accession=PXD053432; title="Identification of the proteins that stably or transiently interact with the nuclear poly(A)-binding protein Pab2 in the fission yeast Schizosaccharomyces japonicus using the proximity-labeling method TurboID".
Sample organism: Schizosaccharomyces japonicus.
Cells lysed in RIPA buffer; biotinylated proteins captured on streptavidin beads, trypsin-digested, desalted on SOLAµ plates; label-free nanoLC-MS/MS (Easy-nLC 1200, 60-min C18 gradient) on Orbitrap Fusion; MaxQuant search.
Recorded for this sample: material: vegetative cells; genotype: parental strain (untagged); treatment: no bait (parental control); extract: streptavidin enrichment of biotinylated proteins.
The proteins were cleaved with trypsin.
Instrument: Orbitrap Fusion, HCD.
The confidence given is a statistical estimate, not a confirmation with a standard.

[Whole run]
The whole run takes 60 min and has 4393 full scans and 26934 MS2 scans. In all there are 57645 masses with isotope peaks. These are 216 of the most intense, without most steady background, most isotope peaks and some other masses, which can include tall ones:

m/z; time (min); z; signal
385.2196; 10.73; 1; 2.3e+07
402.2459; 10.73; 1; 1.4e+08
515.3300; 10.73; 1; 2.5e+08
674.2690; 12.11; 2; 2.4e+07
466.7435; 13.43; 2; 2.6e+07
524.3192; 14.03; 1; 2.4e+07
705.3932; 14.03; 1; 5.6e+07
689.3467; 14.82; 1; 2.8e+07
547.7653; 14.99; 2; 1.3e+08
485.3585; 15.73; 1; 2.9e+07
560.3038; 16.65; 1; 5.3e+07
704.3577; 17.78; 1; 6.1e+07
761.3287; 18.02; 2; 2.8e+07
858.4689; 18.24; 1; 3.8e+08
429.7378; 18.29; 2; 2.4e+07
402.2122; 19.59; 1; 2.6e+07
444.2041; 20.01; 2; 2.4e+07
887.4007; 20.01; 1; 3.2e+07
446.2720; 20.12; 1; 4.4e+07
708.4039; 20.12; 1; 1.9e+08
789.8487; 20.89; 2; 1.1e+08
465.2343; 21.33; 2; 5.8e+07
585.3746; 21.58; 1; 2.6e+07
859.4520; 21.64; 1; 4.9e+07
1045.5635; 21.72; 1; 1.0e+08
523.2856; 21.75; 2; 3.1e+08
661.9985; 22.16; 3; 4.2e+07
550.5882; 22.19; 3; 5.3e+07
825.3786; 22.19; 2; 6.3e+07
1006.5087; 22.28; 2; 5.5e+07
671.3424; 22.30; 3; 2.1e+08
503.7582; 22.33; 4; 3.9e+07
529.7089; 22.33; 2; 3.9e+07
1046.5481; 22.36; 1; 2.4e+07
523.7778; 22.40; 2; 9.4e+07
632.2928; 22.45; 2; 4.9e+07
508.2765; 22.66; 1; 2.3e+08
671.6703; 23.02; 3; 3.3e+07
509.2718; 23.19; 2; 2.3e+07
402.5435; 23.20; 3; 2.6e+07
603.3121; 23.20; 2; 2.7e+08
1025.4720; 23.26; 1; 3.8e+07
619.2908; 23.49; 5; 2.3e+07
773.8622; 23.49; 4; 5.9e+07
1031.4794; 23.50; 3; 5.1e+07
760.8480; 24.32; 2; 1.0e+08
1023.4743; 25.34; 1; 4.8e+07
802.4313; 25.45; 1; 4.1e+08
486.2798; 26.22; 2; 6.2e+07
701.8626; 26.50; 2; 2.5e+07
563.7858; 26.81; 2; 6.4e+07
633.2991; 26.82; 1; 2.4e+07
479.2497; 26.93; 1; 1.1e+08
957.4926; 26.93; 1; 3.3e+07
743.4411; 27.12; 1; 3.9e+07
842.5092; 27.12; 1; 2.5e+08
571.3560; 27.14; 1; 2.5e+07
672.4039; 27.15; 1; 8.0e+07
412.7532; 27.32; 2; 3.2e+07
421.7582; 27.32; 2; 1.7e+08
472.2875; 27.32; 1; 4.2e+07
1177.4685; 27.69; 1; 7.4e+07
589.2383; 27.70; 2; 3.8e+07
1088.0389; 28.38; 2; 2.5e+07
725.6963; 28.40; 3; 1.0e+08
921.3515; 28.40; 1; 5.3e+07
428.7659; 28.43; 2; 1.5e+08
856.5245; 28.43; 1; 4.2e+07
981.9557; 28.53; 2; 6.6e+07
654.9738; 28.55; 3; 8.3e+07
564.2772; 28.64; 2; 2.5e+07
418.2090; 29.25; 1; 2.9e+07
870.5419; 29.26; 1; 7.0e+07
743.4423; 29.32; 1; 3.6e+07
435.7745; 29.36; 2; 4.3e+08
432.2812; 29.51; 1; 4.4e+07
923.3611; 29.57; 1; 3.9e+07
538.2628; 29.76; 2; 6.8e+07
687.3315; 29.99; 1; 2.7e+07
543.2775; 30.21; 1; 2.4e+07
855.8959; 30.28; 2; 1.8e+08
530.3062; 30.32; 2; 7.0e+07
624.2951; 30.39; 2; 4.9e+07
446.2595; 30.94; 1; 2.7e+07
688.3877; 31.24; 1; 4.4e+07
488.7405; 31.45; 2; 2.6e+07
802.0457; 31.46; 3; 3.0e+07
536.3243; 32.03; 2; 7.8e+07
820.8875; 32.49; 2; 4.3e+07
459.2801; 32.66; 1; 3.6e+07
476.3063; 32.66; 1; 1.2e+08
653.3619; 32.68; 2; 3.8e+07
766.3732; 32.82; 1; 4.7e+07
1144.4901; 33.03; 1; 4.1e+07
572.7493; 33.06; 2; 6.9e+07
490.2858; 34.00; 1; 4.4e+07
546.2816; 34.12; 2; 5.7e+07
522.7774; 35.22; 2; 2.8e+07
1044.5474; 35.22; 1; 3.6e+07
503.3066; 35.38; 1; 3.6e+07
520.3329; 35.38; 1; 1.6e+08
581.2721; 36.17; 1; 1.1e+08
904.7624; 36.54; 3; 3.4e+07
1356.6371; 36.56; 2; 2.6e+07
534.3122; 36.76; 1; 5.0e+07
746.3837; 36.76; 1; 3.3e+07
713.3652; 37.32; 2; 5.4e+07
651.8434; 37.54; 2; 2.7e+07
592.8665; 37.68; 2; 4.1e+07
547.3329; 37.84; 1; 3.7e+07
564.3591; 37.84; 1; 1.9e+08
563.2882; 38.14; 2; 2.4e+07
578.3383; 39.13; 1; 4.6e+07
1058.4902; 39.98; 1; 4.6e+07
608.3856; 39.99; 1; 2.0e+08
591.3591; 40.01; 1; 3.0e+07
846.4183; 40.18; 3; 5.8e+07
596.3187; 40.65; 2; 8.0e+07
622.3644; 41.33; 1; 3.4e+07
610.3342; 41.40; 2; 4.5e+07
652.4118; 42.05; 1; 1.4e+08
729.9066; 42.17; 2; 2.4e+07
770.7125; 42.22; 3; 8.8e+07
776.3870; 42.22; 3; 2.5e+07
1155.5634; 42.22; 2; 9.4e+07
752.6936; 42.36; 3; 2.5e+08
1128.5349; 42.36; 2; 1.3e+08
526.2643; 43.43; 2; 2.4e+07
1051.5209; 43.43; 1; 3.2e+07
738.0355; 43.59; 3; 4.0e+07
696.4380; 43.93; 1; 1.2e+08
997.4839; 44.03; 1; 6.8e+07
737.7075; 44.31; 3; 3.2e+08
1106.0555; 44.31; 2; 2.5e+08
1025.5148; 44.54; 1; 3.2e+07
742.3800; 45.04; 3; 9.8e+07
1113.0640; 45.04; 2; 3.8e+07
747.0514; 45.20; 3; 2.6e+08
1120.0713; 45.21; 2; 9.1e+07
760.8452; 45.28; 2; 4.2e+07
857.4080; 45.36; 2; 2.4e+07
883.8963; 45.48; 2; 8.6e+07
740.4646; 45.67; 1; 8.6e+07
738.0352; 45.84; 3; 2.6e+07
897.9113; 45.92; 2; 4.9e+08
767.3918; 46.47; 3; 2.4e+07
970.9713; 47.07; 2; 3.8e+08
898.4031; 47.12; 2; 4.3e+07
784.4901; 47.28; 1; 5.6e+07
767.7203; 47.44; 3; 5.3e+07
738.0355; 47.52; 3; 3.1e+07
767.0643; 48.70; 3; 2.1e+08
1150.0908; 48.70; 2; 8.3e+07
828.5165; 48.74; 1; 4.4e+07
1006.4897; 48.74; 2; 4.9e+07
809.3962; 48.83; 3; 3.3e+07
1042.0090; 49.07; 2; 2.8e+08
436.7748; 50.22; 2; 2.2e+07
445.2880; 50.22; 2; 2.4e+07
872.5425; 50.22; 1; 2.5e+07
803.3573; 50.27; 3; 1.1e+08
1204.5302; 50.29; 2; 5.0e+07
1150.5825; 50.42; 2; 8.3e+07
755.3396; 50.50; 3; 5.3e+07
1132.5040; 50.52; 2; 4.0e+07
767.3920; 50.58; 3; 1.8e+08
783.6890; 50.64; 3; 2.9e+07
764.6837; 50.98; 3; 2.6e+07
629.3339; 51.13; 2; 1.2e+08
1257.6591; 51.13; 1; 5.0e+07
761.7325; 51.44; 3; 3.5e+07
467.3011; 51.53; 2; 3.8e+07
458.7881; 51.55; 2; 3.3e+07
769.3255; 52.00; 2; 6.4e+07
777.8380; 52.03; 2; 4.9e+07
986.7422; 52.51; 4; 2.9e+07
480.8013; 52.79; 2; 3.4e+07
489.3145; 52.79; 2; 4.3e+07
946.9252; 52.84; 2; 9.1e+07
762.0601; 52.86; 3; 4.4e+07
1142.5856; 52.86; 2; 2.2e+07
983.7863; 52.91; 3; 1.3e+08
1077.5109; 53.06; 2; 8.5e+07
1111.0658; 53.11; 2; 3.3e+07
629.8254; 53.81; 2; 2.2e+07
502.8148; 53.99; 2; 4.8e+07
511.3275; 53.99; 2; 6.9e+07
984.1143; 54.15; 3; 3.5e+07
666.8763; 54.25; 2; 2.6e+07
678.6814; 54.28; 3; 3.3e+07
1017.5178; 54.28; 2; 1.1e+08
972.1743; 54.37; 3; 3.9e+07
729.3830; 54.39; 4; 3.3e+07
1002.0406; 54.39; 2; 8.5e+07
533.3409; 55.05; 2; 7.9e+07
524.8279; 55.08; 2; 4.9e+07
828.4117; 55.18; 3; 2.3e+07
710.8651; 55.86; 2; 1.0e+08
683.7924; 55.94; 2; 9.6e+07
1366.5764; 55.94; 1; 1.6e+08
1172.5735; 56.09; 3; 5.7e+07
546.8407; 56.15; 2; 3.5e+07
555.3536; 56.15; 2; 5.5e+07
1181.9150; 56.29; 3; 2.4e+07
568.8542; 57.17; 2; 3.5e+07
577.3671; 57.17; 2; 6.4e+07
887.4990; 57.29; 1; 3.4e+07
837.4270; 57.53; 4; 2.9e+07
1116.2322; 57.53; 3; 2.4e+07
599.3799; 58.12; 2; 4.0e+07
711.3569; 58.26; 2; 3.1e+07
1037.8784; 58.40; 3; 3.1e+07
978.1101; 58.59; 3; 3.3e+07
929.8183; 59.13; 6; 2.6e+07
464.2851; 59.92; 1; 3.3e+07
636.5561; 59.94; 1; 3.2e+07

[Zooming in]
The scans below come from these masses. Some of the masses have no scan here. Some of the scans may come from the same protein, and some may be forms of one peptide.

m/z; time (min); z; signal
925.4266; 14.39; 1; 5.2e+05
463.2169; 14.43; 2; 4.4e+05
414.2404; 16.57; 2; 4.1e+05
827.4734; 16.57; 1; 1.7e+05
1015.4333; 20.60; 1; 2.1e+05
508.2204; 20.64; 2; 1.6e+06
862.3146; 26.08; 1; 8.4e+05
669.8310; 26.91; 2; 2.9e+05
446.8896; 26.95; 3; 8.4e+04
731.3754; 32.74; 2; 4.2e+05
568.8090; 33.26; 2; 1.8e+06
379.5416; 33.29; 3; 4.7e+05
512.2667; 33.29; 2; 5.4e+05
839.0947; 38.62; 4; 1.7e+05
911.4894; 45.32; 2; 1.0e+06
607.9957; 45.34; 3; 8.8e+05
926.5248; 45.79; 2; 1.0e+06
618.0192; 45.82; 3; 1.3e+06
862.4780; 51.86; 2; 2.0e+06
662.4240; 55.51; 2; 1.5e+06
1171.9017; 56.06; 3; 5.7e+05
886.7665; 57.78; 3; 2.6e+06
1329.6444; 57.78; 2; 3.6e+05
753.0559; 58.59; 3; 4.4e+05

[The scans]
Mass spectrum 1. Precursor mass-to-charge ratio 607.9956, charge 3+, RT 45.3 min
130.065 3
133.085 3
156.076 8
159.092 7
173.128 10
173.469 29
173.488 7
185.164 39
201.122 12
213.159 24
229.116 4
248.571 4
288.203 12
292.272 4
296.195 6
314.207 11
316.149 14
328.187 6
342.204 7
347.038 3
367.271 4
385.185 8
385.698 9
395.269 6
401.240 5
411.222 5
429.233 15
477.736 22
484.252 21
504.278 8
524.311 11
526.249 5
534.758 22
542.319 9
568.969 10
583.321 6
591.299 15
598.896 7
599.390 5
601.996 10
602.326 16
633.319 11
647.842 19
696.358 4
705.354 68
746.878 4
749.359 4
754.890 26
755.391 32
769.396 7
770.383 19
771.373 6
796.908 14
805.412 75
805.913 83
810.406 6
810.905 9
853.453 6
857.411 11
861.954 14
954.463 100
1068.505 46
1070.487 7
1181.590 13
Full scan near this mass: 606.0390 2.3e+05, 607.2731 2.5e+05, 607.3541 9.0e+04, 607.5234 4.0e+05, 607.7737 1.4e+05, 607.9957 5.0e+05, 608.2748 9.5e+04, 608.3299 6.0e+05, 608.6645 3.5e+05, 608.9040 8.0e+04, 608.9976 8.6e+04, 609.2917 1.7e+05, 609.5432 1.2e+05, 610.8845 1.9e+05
Peak identities:
ion	m/z
y8	954.46
y14 2+ iso1	805.91
y14 2+	805.41
y12 2+	705.35
y9	1068.51
a2	185.16
y13 2+ iso1	755.39
y13 2+	754.89
b2	213.16
y9 2+	534.76
y8 2+	477.74
y6	770.38
y11 2+	647.84
p-H2O 3+ iso1	602.33
y10 2+	591.30
internal LTVD	429.23
y15 2+	861.95
internal TVD	316.15
y10	1181.59
y2	288.20
internal TV	201.12
y5	633.32
y7	857.41
b3	314.21
internal TV-CO	173.13
p-H2O 3+	602.00
y6 2+	385.70
y4	504.28
internal DLL	342.20
b4-H2O	395.27
internal VDL	328.19
b3-H2O	296.20
y9-NH3 2+	526.25
internal DL	229.12
Match: VLTVDLLNPSHESELR
Assignment confidence: 99%
Source protein: a variant or close relative of 40S ribosomal protein S27 (rps27b, B6K8C0)

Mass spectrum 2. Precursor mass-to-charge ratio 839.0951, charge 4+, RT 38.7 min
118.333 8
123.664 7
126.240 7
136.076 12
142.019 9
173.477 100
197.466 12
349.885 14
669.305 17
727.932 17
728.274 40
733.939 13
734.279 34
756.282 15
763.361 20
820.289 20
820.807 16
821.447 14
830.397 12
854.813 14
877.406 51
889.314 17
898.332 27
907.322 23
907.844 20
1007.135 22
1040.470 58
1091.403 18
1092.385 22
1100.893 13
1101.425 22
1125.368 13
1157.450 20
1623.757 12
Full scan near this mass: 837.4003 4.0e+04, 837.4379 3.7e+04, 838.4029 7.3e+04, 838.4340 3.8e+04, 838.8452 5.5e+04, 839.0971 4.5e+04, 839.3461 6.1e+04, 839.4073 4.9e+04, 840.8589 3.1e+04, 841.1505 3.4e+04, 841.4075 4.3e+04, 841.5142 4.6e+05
Peak identities:
ion	m/z
y8	1040.47
y7	877.41
b19 3+ iso1	734.28
b15-H2O 2+	898.33
b15 2+	907.32
b13 2+	820.29
y6	763.36
b19-H2O 2+	1091.40
y11-H2O 2+	669.31
b14-H2O 2+	854.81
b19 3+	733.94
Y immonium	136.08
Match: HQC[+57.0215]THDC[+57.0215]SEHAFESSPSDSLYNC[+57.0215]IDLDK at M+1
Assignment confidence: 60%
Competing matches: another sequence or form (confidence 40%)
Source protein: Proteasome interacting protein (txc1, B6K5L4), if the peptide is right

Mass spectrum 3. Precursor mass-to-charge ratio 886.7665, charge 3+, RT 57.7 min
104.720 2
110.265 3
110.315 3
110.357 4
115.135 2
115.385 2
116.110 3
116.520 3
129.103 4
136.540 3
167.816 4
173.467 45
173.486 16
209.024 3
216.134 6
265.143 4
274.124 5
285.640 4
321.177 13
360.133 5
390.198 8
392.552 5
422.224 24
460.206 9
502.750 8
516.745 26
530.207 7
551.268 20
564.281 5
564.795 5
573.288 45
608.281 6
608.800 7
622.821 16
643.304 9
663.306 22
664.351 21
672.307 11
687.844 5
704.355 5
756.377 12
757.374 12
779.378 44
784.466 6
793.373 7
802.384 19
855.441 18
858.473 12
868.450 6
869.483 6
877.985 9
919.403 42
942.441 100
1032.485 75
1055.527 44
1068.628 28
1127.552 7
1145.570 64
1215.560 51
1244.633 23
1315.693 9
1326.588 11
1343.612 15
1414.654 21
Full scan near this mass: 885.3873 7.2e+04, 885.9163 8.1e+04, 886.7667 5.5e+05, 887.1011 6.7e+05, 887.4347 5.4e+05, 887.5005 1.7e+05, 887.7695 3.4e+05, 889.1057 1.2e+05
Peak identities:
ion	m/z
y8	942.44
b10	1032.49
b11	1145.57
y10	1215.56
b11 2+	573.29
y7	779.38
y9	1055.53
b9	919.40
b10 2+	516.75
y4	422.22
b12	1244.63
y11-H2O 2+	663.31
y12	1414.65
y6	664.35
y5	551.27
b15 2+	802.38
b12 2+	622.82
y11	1343.61
y3	321.18
y11 2+	672.31
y11-NH3	1326.59
b9 2+	460.21
b4	390.20
b15-H2O 2+	793.37
b11-H2O	1127.55
internal PSETD	530.21
y10 2+	608.28
y2-H2O	216.13
internal AQC[+57.0215]	360.13
b11-H2O 2+	564.28
internal C[+57.0215]L	274.12
y1-H2O	129.10
Match: SSSKPSETDLLVAQC[+57.0215]LYDLETSSK
Assignment confidence: 99%
Source protein: 40S ribosomal protein S7 (rps7, B6JZK6)

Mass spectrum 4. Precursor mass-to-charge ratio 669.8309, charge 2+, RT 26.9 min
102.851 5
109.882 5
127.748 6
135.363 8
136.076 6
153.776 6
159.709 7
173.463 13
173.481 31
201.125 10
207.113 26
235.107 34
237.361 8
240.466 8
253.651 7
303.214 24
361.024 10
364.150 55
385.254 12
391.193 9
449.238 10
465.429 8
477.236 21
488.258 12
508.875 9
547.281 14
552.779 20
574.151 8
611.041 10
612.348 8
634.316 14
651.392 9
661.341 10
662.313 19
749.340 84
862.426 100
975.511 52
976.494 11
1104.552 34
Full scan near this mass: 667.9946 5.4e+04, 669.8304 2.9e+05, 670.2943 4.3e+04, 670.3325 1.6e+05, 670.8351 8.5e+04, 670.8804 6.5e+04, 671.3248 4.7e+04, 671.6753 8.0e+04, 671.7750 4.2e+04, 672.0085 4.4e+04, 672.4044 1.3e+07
Peak identities:
ion	m/z
y7	862.43
y6	749.34
b3	364.15
y8	975.51
b2	235.11
y9	1104.55
a2	207.11
y2	303.21
b4	477.24
y9 2+	552.78
y5	662.31
y10 2+	634.32
y4	547.28
y8 2+	488.26
internal LS	201.13
a4	449.24
Y immonium	136.08
Match: AYEILSDEDKR
Assignment confidence: 99%
Source protein: DNAJ domain-containing protein Mas5 (mas5, B6JVM1)

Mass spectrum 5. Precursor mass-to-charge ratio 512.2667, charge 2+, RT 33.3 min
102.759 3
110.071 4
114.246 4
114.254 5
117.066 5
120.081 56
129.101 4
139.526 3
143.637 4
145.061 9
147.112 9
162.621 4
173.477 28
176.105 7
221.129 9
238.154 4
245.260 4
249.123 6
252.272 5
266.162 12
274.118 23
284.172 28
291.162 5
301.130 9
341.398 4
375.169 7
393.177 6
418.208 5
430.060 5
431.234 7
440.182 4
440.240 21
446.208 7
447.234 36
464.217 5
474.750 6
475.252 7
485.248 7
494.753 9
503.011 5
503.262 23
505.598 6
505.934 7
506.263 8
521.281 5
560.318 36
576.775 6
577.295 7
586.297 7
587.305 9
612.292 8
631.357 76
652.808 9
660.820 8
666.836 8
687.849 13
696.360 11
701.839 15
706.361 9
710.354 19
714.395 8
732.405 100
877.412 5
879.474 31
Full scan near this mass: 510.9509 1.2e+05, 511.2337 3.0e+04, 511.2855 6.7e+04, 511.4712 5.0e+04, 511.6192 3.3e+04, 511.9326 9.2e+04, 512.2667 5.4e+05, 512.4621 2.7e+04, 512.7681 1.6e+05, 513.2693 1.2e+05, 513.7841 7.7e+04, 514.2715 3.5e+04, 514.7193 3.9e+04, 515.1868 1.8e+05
Peak identities:
ion	m/z
y6	732.41
y5	631.36
F immonium	120.08
y4	560.32
y3	447.23
y7	879.47
y2	284.17
p-H2O 2+	503.26
b3-H2O	274.12
y7 2+	440.24
y2-H2O	266.16
y1	147.11
internal FT-CO	221.13
internal YH	301.13
b2	145.06
y6-H2O	714.40
b5-H2O	446.21
b4-H2O	375.17
y7-H2O 2+	431.23
internal AIYH	485.25
y8-H2O 2+ iso1	475.25
b6	577.30
internal FT	249.12
b4	393.18
y8-H2O 2+	474.75
a2	117.07
b8	877.41
b5	464.22
y1-H2O	129.10
H immonium	110.07
Match: GSFTAIYHK
Assignment confidence: 99%
Source protein: 40S ribosomal protein S7 (rps7, B6JZK6)

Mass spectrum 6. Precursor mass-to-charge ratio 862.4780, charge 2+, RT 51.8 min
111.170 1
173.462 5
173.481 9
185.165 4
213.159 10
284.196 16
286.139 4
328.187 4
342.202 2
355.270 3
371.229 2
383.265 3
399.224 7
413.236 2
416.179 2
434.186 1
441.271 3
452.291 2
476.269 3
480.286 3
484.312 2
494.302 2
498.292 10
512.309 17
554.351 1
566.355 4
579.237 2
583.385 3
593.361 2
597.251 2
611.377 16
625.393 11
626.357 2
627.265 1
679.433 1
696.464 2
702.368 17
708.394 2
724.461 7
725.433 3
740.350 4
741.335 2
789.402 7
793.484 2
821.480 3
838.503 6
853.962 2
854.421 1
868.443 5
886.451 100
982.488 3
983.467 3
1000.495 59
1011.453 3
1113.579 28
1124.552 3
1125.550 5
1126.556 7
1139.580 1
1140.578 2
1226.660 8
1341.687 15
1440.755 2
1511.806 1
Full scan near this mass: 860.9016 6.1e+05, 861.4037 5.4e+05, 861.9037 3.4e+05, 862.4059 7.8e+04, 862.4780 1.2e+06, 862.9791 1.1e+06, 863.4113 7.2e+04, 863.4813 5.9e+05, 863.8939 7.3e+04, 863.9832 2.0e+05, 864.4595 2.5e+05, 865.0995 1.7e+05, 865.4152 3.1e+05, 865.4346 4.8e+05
Peak identities:
ion	m/z
y8	886.45
y9	1000.50
y10	1113.58
y6	702.37
b3	284.20
b6	611.38
y12	1341.69
b5	498.29
b2	213.16
y11	1226.66
y7	789.40
b7	724.46
internal LAVD	399.22
b8	838.50
y8-H2O	868.44
a2	185.17
internal AVD	286.14
internal VDL	328.19
y9-NH3	983.47
b8-NH3	821.48
b5-H2O	480.29
y4	476.27
a4	355.27
internal VDLL	441.27
y9-H2O	982.49
a6	583.39
b4	383.27
internal DLL	342.20
a7	696.46
y13	1440.76
y3-H2O	371.23
b6-H2O	593.36
p-NH3 2+	853.96
internal PSPESE	627.27
y14	1511.81
Match: VLAVDLLNPSPESELK
Assignment confidence: 99%
Source protein: 40S ribosomal protein S27 (rps27b, B6K8C0)

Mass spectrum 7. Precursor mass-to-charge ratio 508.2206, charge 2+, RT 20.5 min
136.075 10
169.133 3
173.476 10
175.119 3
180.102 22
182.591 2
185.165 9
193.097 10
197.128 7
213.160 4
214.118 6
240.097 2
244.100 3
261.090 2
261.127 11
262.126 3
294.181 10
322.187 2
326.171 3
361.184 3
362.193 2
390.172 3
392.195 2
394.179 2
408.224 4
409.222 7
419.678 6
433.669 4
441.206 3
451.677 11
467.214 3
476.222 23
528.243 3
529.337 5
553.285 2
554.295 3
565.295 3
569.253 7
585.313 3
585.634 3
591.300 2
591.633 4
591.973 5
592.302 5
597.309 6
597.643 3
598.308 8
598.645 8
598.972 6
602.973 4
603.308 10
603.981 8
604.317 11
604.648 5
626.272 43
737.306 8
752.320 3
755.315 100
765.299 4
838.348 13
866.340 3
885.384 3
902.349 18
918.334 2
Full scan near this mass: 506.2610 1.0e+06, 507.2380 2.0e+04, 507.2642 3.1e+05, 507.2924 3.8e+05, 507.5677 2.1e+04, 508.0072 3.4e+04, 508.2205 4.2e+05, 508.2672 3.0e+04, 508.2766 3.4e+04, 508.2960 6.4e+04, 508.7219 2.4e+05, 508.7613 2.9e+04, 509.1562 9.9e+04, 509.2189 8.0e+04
Peak identities:
ion	m/z
y6	755.32
y5	626.27
p-CH4SO 2+	476.22
y7	902.35
y7-CH4SO	838.35
y7 2+	451.68
b2	261.13
y6-H2O	737.31
y4	569.25
b2-CH4SO	197.13
y3	409.22
y7-CH4SO 2+	419.68
y1	175.12
b3	390.17
b3-CH4SO	326.17
y3-NH3	392.20
y2	322.19
Match: LM[+15.9949]EGC[+57.0215]SFR
Assignment confidence: 99%
Source protein: 40S ribosomal protein S27 (rps27b, B6K8C0)

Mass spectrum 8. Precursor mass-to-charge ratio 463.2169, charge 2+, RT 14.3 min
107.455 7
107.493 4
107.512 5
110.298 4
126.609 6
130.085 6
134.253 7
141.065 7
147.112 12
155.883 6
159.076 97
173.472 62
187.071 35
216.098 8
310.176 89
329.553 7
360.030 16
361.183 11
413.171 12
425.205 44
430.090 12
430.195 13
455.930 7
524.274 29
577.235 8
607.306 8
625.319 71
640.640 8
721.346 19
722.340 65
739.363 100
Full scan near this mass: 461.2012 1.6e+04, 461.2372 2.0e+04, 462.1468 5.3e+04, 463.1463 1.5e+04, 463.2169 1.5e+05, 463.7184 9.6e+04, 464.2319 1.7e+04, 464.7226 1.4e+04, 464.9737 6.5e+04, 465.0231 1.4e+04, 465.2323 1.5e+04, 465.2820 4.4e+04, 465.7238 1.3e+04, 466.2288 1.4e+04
Peak identities:
ion	m/z
y6	739.36
a2	159.08
y2	310.18
y5	625.32
y6-NH3	722.34
y3	425.21
b2	187.07
y4	524.27
y6-H2O	721.35
internal NTVD	430.20
y1	147.11
y6-H2O 2+	361.18
internal NT	216.10
y5-H2O	607.31
y1-NH3	130.09
Match: DANTVDYK
Assignment confidence: 99%
Source protein: 40S ribosomal protein S7 (rps7, B6JZK6)

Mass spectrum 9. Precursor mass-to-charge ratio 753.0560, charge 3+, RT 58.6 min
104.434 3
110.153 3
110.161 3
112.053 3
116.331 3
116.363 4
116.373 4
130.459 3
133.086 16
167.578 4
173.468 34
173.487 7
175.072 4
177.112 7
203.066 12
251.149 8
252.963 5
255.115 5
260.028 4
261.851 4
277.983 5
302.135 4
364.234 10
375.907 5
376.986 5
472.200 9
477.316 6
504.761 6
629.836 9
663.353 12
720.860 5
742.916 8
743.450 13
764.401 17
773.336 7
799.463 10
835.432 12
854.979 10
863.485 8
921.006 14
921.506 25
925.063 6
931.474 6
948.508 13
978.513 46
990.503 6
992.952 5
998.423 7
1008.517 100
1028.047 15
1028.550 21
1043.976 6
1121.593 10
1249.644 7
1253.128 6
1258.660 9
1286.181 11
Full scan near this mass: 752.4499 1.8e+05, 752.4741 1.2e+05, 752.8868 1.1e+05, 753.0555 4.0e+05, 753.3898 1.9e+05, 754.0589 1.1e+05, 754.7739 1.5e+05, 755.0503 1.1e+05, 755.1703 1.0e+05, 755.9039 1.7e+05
Peak identities:
ion	m/z
y9	1008.52
y17 2+	978.51
y16 2+ iso1	921.51
y18 2+ iso1	1028.55
y7	764.40
y18 2+	1028.05
y16 2+	921.01
y6	663.35
b2	203.07
y10	1121.59
y14 2+	799.46
internal IIH	364.23
y15-NH3 2+	854.98
y11	1258.66
y11 2+	629.84
internal DDQL	472.20
internal IH	251.15
y15 2+	863.49
y13 2+	742.92
b7	773.34
b11	1249.64
y9-H2O	990.50
y9 2+	504.76
internal LIIH	477.32
a2	175.07
b3	302.14
Match: SDVDDQLIIHIPFTGSVC[+57.0215]LK
Assignment confidence: 99%
Source protein: Proteasome interacting protein (txc1, B6K5L4)

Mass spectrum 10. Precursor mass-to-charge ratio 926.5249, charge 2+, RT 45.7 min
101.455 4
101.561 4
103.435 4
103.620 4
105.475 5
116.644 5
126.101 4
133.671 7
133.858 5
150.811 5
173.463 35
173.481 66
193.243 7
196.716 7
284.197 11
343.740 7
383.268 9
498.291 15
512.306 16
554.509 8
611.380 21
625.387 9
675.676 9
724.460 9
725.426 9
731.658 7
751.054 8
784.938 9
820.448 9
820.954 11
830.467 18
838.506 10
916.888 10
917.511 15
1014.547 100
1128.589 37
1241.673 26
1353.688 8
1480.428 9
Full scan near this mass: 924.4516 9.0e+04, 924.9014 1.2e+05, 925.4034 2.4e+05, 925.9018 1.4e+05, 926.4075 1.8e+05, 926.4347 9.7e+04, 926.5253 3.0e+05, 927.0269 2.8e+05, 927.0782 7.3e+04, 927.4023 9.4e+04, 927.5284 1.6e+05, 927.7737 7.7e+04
Compared with scan 6, the neutral mass is about 128.09 Da heavier. Shared peaks include scan 6's b3, b4, b5, b6, b7 and b8. Moved by the same mass: that scan's y6 to 830.47 (y7 here), y7 to 917.51 (y8 here), y8 to 1014.55 (y9 here), y9 to 1128.59 (y10 here), y10 to 1241.67 (y11 here).
Peak identities:
ion	m/z
y9	1014.55
y10	1128.59
y11	1241.67
b6	611.38
y7	830.47
b5	498.29
y8	917.51
y15 2+ iso1	820.95
b3	284.20
b8	838.51
y15 2+	820.45
b7	724.46
b4	383.27
y14 2+	784.94
Match: VLAVDLLNPSPESELKK
Assignment confidence: 99%
Source protein: 40S ribosomal protein S27 (rps27b, B6K8C0)

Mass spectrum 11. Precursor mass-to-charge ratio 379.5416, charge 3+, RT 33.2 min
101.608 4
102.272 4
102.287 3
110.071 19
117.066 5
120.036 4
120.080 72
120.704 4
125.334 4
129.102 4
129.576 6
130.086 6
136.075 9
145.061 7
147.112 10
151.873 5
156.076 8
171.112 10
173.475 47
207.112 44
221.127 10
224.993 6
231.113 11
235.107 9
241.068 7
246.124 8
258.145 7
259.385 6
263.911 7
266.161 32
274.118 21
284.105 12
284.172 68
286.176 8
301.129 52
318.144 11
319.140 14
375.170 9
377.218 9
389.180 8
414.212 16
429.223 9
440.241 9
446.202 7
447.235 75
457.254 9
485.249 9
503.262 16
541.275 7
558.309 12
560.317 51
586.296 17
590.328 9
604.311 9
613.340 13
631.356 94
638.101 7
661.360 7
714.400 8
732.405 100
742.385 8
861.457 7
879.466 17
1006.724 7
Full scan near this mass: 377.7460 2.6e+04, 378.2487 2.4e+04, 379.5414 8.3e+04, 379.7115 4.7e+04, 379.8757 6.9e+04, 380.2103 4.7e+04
Against scan 5, this peptide measures about 113.08 Da heavier. The two peak together, so the shorter may have broken off the longer in the ion source. Recurring here: that scan's y1, y2, y3, y4, y5, y6, y7 and y7 2+. Moved by the same mass: scan 5's b2 to 258.15 (b3 here).
Peak identities:
ion	m/z
y6	732.41
y5	631.36
y3	447.24
F immonium	120.08
y2	284.17
internal YH	301.13
y4	560.32
internal SF-CO	207.11
y2-H2O	266.16
H immonium	110.07
y7	879.47
internal IYH	414.21
y9-H2O 2+	503.26
y1	147.11
b2	171.11
y7 2+	440.24
internal SF	235.11
internal AIYH	485.25
y3-H2O	429.22
Y immonium	136.08
internal TAI	286.18
y6-H2O	714.40
b3	258.15
internal GS	145.06
y7-H2O	861.46
y1-NH3	130.09
internal GS-CO	117.07
y1-H2O	129.10
Match: LGSFTAIYHK
Assignment confidence: 99%
Source protein: 40S ribosomal protein S7 (rps7, B6JZK6)

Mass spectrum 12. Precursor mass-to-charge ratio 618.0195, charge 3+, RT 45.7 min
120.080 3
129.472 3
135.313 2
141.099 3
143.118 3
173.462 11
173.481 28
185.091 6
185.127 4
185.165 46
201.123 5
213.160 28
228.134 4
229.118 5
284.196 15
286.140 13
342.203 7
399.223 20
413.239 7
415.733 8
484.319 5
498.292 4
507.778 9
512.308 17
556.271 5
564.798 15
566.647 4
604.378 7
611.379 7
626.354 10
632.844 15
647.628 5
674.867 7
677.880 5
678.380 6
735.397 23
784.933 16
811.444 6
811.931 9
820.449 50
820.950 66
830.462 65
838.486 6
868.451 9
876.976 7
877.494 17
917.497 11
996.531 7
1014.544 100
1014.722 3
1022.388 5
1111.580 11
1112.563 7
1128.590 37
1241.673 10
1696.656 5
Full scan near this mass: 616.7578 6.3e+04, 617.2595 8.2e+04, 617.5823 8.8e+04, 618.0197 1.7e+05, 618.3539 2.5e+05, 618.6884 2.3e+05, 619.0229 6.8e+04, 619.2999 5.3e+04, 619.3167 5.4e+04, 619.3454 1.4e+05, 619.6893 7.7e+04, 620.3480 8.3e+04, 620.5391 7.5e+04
The same neutral mass as scan 10, in a different charge state and at about the same time. Recurring here: that scan's b6, y7, y8, y9, y10, y11, y14 2+ and y15 2+.
Peak identities:
ion	m/z
y9	1014.54
y15 2+ iso1	820.95
y7	830.46
y15 2+	820.45
a2	185.17
y10	1128.59
b2	213.16
y13 2+	735.40
internal LAVD	399.22
y14 2+	784.93
b3	284.20
y10 2+	564.80
internal AVD	286.14
y8	917.50
y11	1241.67
y15-NH3 2+	811.93
y9 2+	507.78
y7 2+	415.73
y9-H2O	996.53
internal DLL	342.20
b6	611.38
internal PS	185.09
y15-H2O 2+	811.44
y12 2+ iso1	678.38
internal DL	229.12
internal DL-CO	201.12
y12 2+	677.88
internal LA	185.13
b5	498.29
internal LN	228.13
Match: VLAVDLLNPSPESELKK
Assignment confidence: 99%
Source protein: 40S ribosomal protein S27 (rps27b, B6K8C0)

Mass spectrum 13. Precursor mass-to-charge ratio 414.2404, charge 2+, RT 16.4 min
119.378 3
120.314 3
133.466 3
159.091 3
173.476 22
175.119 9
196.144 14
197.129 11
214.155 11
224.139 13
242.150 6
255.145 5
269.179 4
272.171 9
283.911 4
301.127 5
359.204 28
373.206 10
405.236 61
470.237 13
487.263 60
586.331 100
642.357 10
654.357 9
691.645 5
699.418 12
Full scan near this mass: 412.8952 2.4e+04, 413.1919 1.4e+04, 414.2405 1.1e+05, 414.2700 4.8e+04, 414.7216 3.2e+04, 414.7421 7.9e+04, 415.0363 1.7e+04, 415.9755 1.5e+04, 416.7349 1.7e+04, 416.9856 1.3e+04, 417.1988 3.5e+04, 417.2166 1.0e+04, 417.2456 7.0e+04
Peak identities:
ion	m/z
y5	586.33
p-H2O 2+	405.24
y4	487.26
y3	359.20
y4-NH3	470.24
b2-H2O	224.14
y6	699.42
a2	214.16
y1	175.12
y2	272.17
b2	242.15
y2-NH3	255.15
Match: QLVQSPR
Assignment confidence: 99%
Source protein: 40S ribosomal protein S27 (rps27b, B6K8C0)

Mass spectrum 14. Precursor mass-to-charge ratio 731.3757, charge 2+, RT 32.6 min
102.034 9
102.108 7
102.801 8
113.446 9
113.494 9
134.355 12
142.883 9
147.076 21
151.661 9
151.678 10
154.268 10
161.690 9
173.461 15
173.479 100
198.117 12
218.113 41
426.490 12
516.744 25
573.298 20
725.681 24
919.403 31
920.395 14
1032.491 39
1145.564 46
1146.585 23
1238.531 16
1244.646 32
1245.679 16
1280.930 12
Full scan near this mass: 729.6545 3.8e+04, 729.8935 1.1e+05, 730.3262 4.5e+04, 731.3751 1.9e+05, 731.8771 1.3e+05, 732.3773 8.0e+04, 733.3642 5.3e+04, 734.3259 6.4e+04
Relative to scan 3, this peptide measures about 1196.54 Da lighter. The peaks in common include that scan's b9, b10, b10 2+, b11, b11 2+ and b12. Moved by the same mass: scan 3's y11 to 147.08 (y1 here), y12 to 218.11 (y2 here).
Peak identities:
ion	m/z
b11	1145.56
y2	218.11
b10	1032.49
b12	1244.65
b9	919.40
b10 2+	516.74
y1	147.08
b11 2+	573.30
Match: SSSKPSETDLLVAQ
Assignment confidence: 90%
Source protein: 40S ribosomal protein S7 (rps7, B6JZK6)

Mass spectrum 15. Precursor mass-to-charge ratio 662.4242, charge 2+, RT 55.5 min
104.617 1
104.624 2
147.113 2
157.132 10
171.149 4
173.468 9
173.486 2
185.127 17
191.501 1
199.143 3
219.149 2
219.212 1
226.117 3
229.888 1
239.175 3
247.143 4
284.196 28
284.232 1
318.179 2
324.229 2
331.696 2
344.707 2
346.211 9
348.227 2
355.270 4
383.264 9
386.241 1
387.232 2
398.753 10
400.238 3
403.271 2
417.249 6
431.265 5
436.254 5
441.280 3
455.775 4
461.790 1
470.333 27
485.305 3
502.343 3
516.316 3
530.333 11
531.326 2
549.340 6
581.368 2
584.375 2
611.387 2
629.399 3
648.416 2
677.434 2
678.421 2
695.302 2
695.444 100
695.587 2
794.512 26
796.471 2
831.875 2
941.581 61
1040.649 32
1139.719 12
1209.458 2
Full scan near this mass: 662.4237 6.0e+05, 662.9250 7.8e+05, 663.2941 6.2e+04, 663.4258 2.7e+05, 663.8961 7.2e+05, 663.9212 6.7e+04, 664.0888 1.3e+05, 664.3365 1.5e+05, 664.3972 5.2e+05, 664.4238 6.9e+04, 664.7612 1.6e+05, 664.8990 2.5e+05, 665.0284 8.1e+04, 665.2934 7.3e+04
Peak identities:
ion	m/z
y6	695.44
y8	941.58
y9	1040.65
b3	284.20
y4	470.33
y7	794.51
b2	185.13
y10	1139.72
b5	530.33
a2	157.13
b4	383.26
internal VVF	346.21
internal PQPLL	549.34
internal PQPL	436.25
internal VV-CO	171.15
y3-H2O	355.27
internal VF	247.14
internal VV	199.14
internal PQ	226.12
b6	629.40
internal VF-CO	219.15
b6-H2O	611.39
y6 2+	348.23
y6-NH3	678.42
internal PLL	324.23
y1	147.11
y5-NH3	581.37
Match: AIVVFVPQPLLK
Assignment confidence: 99%
Source protein: 40S ribosomal protein S7 (rps7, B6JZK6)

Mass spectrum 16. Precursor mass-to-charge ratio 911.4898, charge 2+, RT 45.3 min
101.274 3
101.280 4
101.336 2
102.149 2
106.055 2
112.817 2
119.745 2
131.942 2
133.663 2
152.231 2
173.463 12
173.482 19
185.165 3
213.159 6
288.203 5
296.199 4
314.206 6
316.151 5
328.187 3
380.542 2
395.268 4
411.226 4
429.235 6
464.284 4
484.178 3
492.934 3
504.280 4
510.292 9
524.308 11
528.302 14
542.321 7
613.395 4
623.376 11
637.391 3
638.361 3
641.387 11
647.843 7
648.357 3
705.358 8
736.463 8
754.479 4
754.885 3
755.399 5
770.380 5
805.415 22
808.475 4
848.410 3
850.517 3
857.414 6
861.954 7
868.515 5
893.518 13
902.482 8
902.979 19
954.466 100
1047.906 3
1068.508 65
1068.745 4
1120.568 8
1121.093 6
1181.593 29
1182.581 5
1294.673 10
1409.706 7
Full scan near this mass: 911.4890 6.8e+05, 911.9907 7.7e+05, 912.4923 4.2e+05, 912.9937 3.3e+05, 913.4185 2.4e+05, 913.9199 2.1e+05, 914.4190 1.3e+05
The same neutral mass as scan 1, in a different charge state and at about the same time. The peaks in common include that scan's y8, y9, y10, y11 2+, y12 2+, y13 2+, y14 2+ and y15 2+.
Peak identities:
ion	m/z
y8	954.47
y9	1068.51
y10	1181.59
y14 2+	805.42
p-NH3 2+	902.98
b5	528.30
b6-H2O	623.38
b6	641.39
y11	1294.67
b5-H2O	510.29
p-H2O 2+	902.48
b7-H2O	736.46
y12 2+	705.36
y12	1409.71
y15 2+	861.95
y11 2+	647.84
b3	314.21
y7	857.41
b2	213.16
internal LTVD	429.24
y2	288.20
b8	868.52
internal TVD	316.15
y6	770.38
y4	504.28
b3-H2O	296.20
b4-H2O	395.27
a6	613.40
b7	754.48
b8-H2O	850.52
y13 2+	754.89
a2	185.17
internal VDL	328.19
Match: VLTVDLLNPSHESELR
Assignment confidence: 99%
Source protein: a variant or close relative of 40S ribosomal protein S27 (rps27b, B6K8C0)

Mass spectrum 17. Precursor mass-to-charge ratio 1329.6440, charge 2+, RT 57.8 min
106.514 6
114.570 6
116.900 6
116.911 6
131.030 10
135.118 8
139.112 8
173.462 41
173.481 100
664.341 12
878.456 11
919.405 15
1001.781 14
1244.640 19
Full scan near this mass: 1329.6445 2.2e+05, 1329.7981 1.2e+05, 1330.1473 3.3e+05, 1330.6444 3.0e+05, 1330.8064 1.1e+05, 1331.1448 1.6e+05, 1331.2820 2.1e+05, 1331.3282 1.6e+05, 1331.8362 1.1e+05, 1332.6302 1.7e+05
The same neutral mass as scan 3, in a different charge state and at about the same time. Shared peaks include that scan's b9, b12 and y6.
Peak identities:
ion	m/z
b12	1244.64
b9	919.41
y6	664.34
Match: SSSKPSETDLLVAQC[+57.0215]LYDLETSSK
Assignment confidence: 60%
Competing matches: another sequence or form (confidence 40%)
Source protein: 40S ribosomal protein S7 (rps7, B6JZK6), if the peptide is right

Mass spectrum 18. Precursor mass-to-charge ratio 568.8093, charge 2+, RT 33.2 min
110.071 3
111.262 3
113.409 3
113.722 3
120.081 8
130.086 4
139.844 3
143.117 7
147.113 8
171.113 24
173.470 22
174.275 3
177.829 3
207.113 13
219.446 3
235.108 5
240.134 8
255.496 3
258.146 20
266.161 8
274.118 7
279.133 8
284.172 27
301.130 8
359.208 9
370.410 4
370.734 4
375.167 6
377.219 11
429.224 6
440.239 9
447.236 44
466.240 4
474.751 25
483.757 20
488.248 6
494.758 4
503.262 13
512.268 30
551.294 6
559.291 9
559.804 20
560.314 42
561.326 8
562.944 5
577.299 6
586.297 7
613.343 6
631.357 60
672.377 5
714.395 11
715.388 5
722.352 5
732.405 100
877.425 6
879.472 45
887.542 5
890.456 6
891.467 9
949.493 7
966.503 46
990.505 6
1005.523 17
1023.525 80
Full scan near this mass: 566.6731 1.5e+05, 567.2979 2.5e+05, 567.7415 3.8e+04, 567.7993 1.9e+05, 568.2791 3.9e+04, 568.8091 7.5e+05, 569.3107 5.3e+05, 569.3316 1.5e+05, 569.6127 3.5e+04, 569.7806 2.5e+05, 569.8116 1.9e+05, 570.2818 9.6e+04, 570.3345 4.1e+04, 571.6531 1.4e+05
The same neutral mass as scan 11, at another charge and at about the same time. Recurring here: scan 11's y1, y2, y3, y4, y5, y6, y7 and y7 2+.
Peak identities:
ion	m/z
y6	732.41
y9	1023.53
y5	631.36
y8	966.50
y7	879.47
y3	447.24
y4	560.31
y9 2+	512.27
y2	284.17
y8-H2O 2+	474.75
b2	171.11
b3	258.15
p-H2O 2+	559.80
y8 2+	483.76
y9-H2O	1005.52
y9-H2O 2+	503.26
internal SF-CO	207.11
y6-H2O	714.40
b6-H2O	559.29
y7 2+	440.24
y1	147.11
b3-H2O	240.13
internal YH	301.13
F immonium	120.08
y2-H2O	266.16
a2	143.12
b6	577.30
b9	990.51
b5-H2O	488.25
y3-H2O	429.22
internal SF	235.11
b7-H2O	672.38
y1-NH3	130.09
H immonium	110.07
Match: LGSFTAIYHK
Assignment confidence: 99%
Source protein: 40S ribosomal protein S7 (rps7, B6JZK6)

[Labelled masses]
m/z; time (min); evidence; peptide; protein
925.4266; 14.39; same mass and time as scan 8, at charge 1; DANTVDYK; rps7
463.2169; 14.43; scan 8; DANTVDYK; rps7
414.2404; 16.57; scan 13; QLVQSPR; rps27b
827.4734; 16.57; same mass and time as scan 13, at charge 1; QLVQSPR; rps27b
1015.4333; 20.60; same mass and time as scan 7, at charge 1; LM[+15.9949]EGC[+57.0215]SFR; rps27b
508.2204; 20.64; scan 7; LM[+15.9949]EGC[+57.0215]SFR; rps27b
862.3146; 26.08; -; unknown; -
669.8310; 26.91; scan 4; AYEILSDEDKR; mas5
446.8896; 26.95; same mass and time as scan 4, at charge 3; AYEILSDEDKR; mas5
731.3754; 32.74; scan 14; SSSKPSETDLLVAQ; rps7
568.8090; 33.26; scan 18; LGSFTAIYHK; rps7
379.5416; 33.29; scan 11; LGSFTAIYHK; rps7
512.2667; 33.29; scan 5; GSFTAIYHK; rps7
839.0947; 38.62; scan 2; HQC[+57.0215]THDC[+57.0215]SEHAFESSPSDSLYNC[+57.0215]IDLDK at M+1 (uncertain); txc1, if the peptide is right
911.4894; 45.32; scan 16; VLTVDLLNPSHESELR; a variant or close relative of rps27b
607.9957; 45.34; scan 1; VLTVDLLNPSHESELR; a variant or close relative of rps27b
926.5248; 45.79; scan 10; VLAVDLLNPSPESELKK; rps27b
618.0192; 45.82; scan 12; VLAVDLLNPSPESELKK; rps27b
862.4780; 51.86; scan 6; VLAVDLLNPSPESELK; rps27b
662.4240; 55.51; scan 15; AIVVFVPQPLLK; rps7
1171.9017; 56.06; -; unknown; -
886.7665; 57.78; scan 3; SSSKPSETDLLVAQC[+57.0215]LYDLETSSK; rps7
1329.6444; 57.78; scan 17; SSSKPSETDLLVAQC[+57.0215]LYDLETSSK (uncertain); rps7, if the peptide is right
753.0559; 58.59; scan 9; SDVDDQLIIHIPFTGSVC[+57.0215]LK; txc1

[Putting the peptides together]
- Scans 1, 6, 7, 10, 12, 13 and 16: 5 peptides of 40S ribosomal protein S27 (rps27b, B6K8C0) or of its close relatives.
- Scans 3, 5, 8, 11, 14, 15 and 18: 6 peptides of 40S ribosomal protein S7 (rps7, B6JZK6). These scans cover residues 11-34, 59-70 and 160-177 of its 195 residues. Scan 17 may belong here too.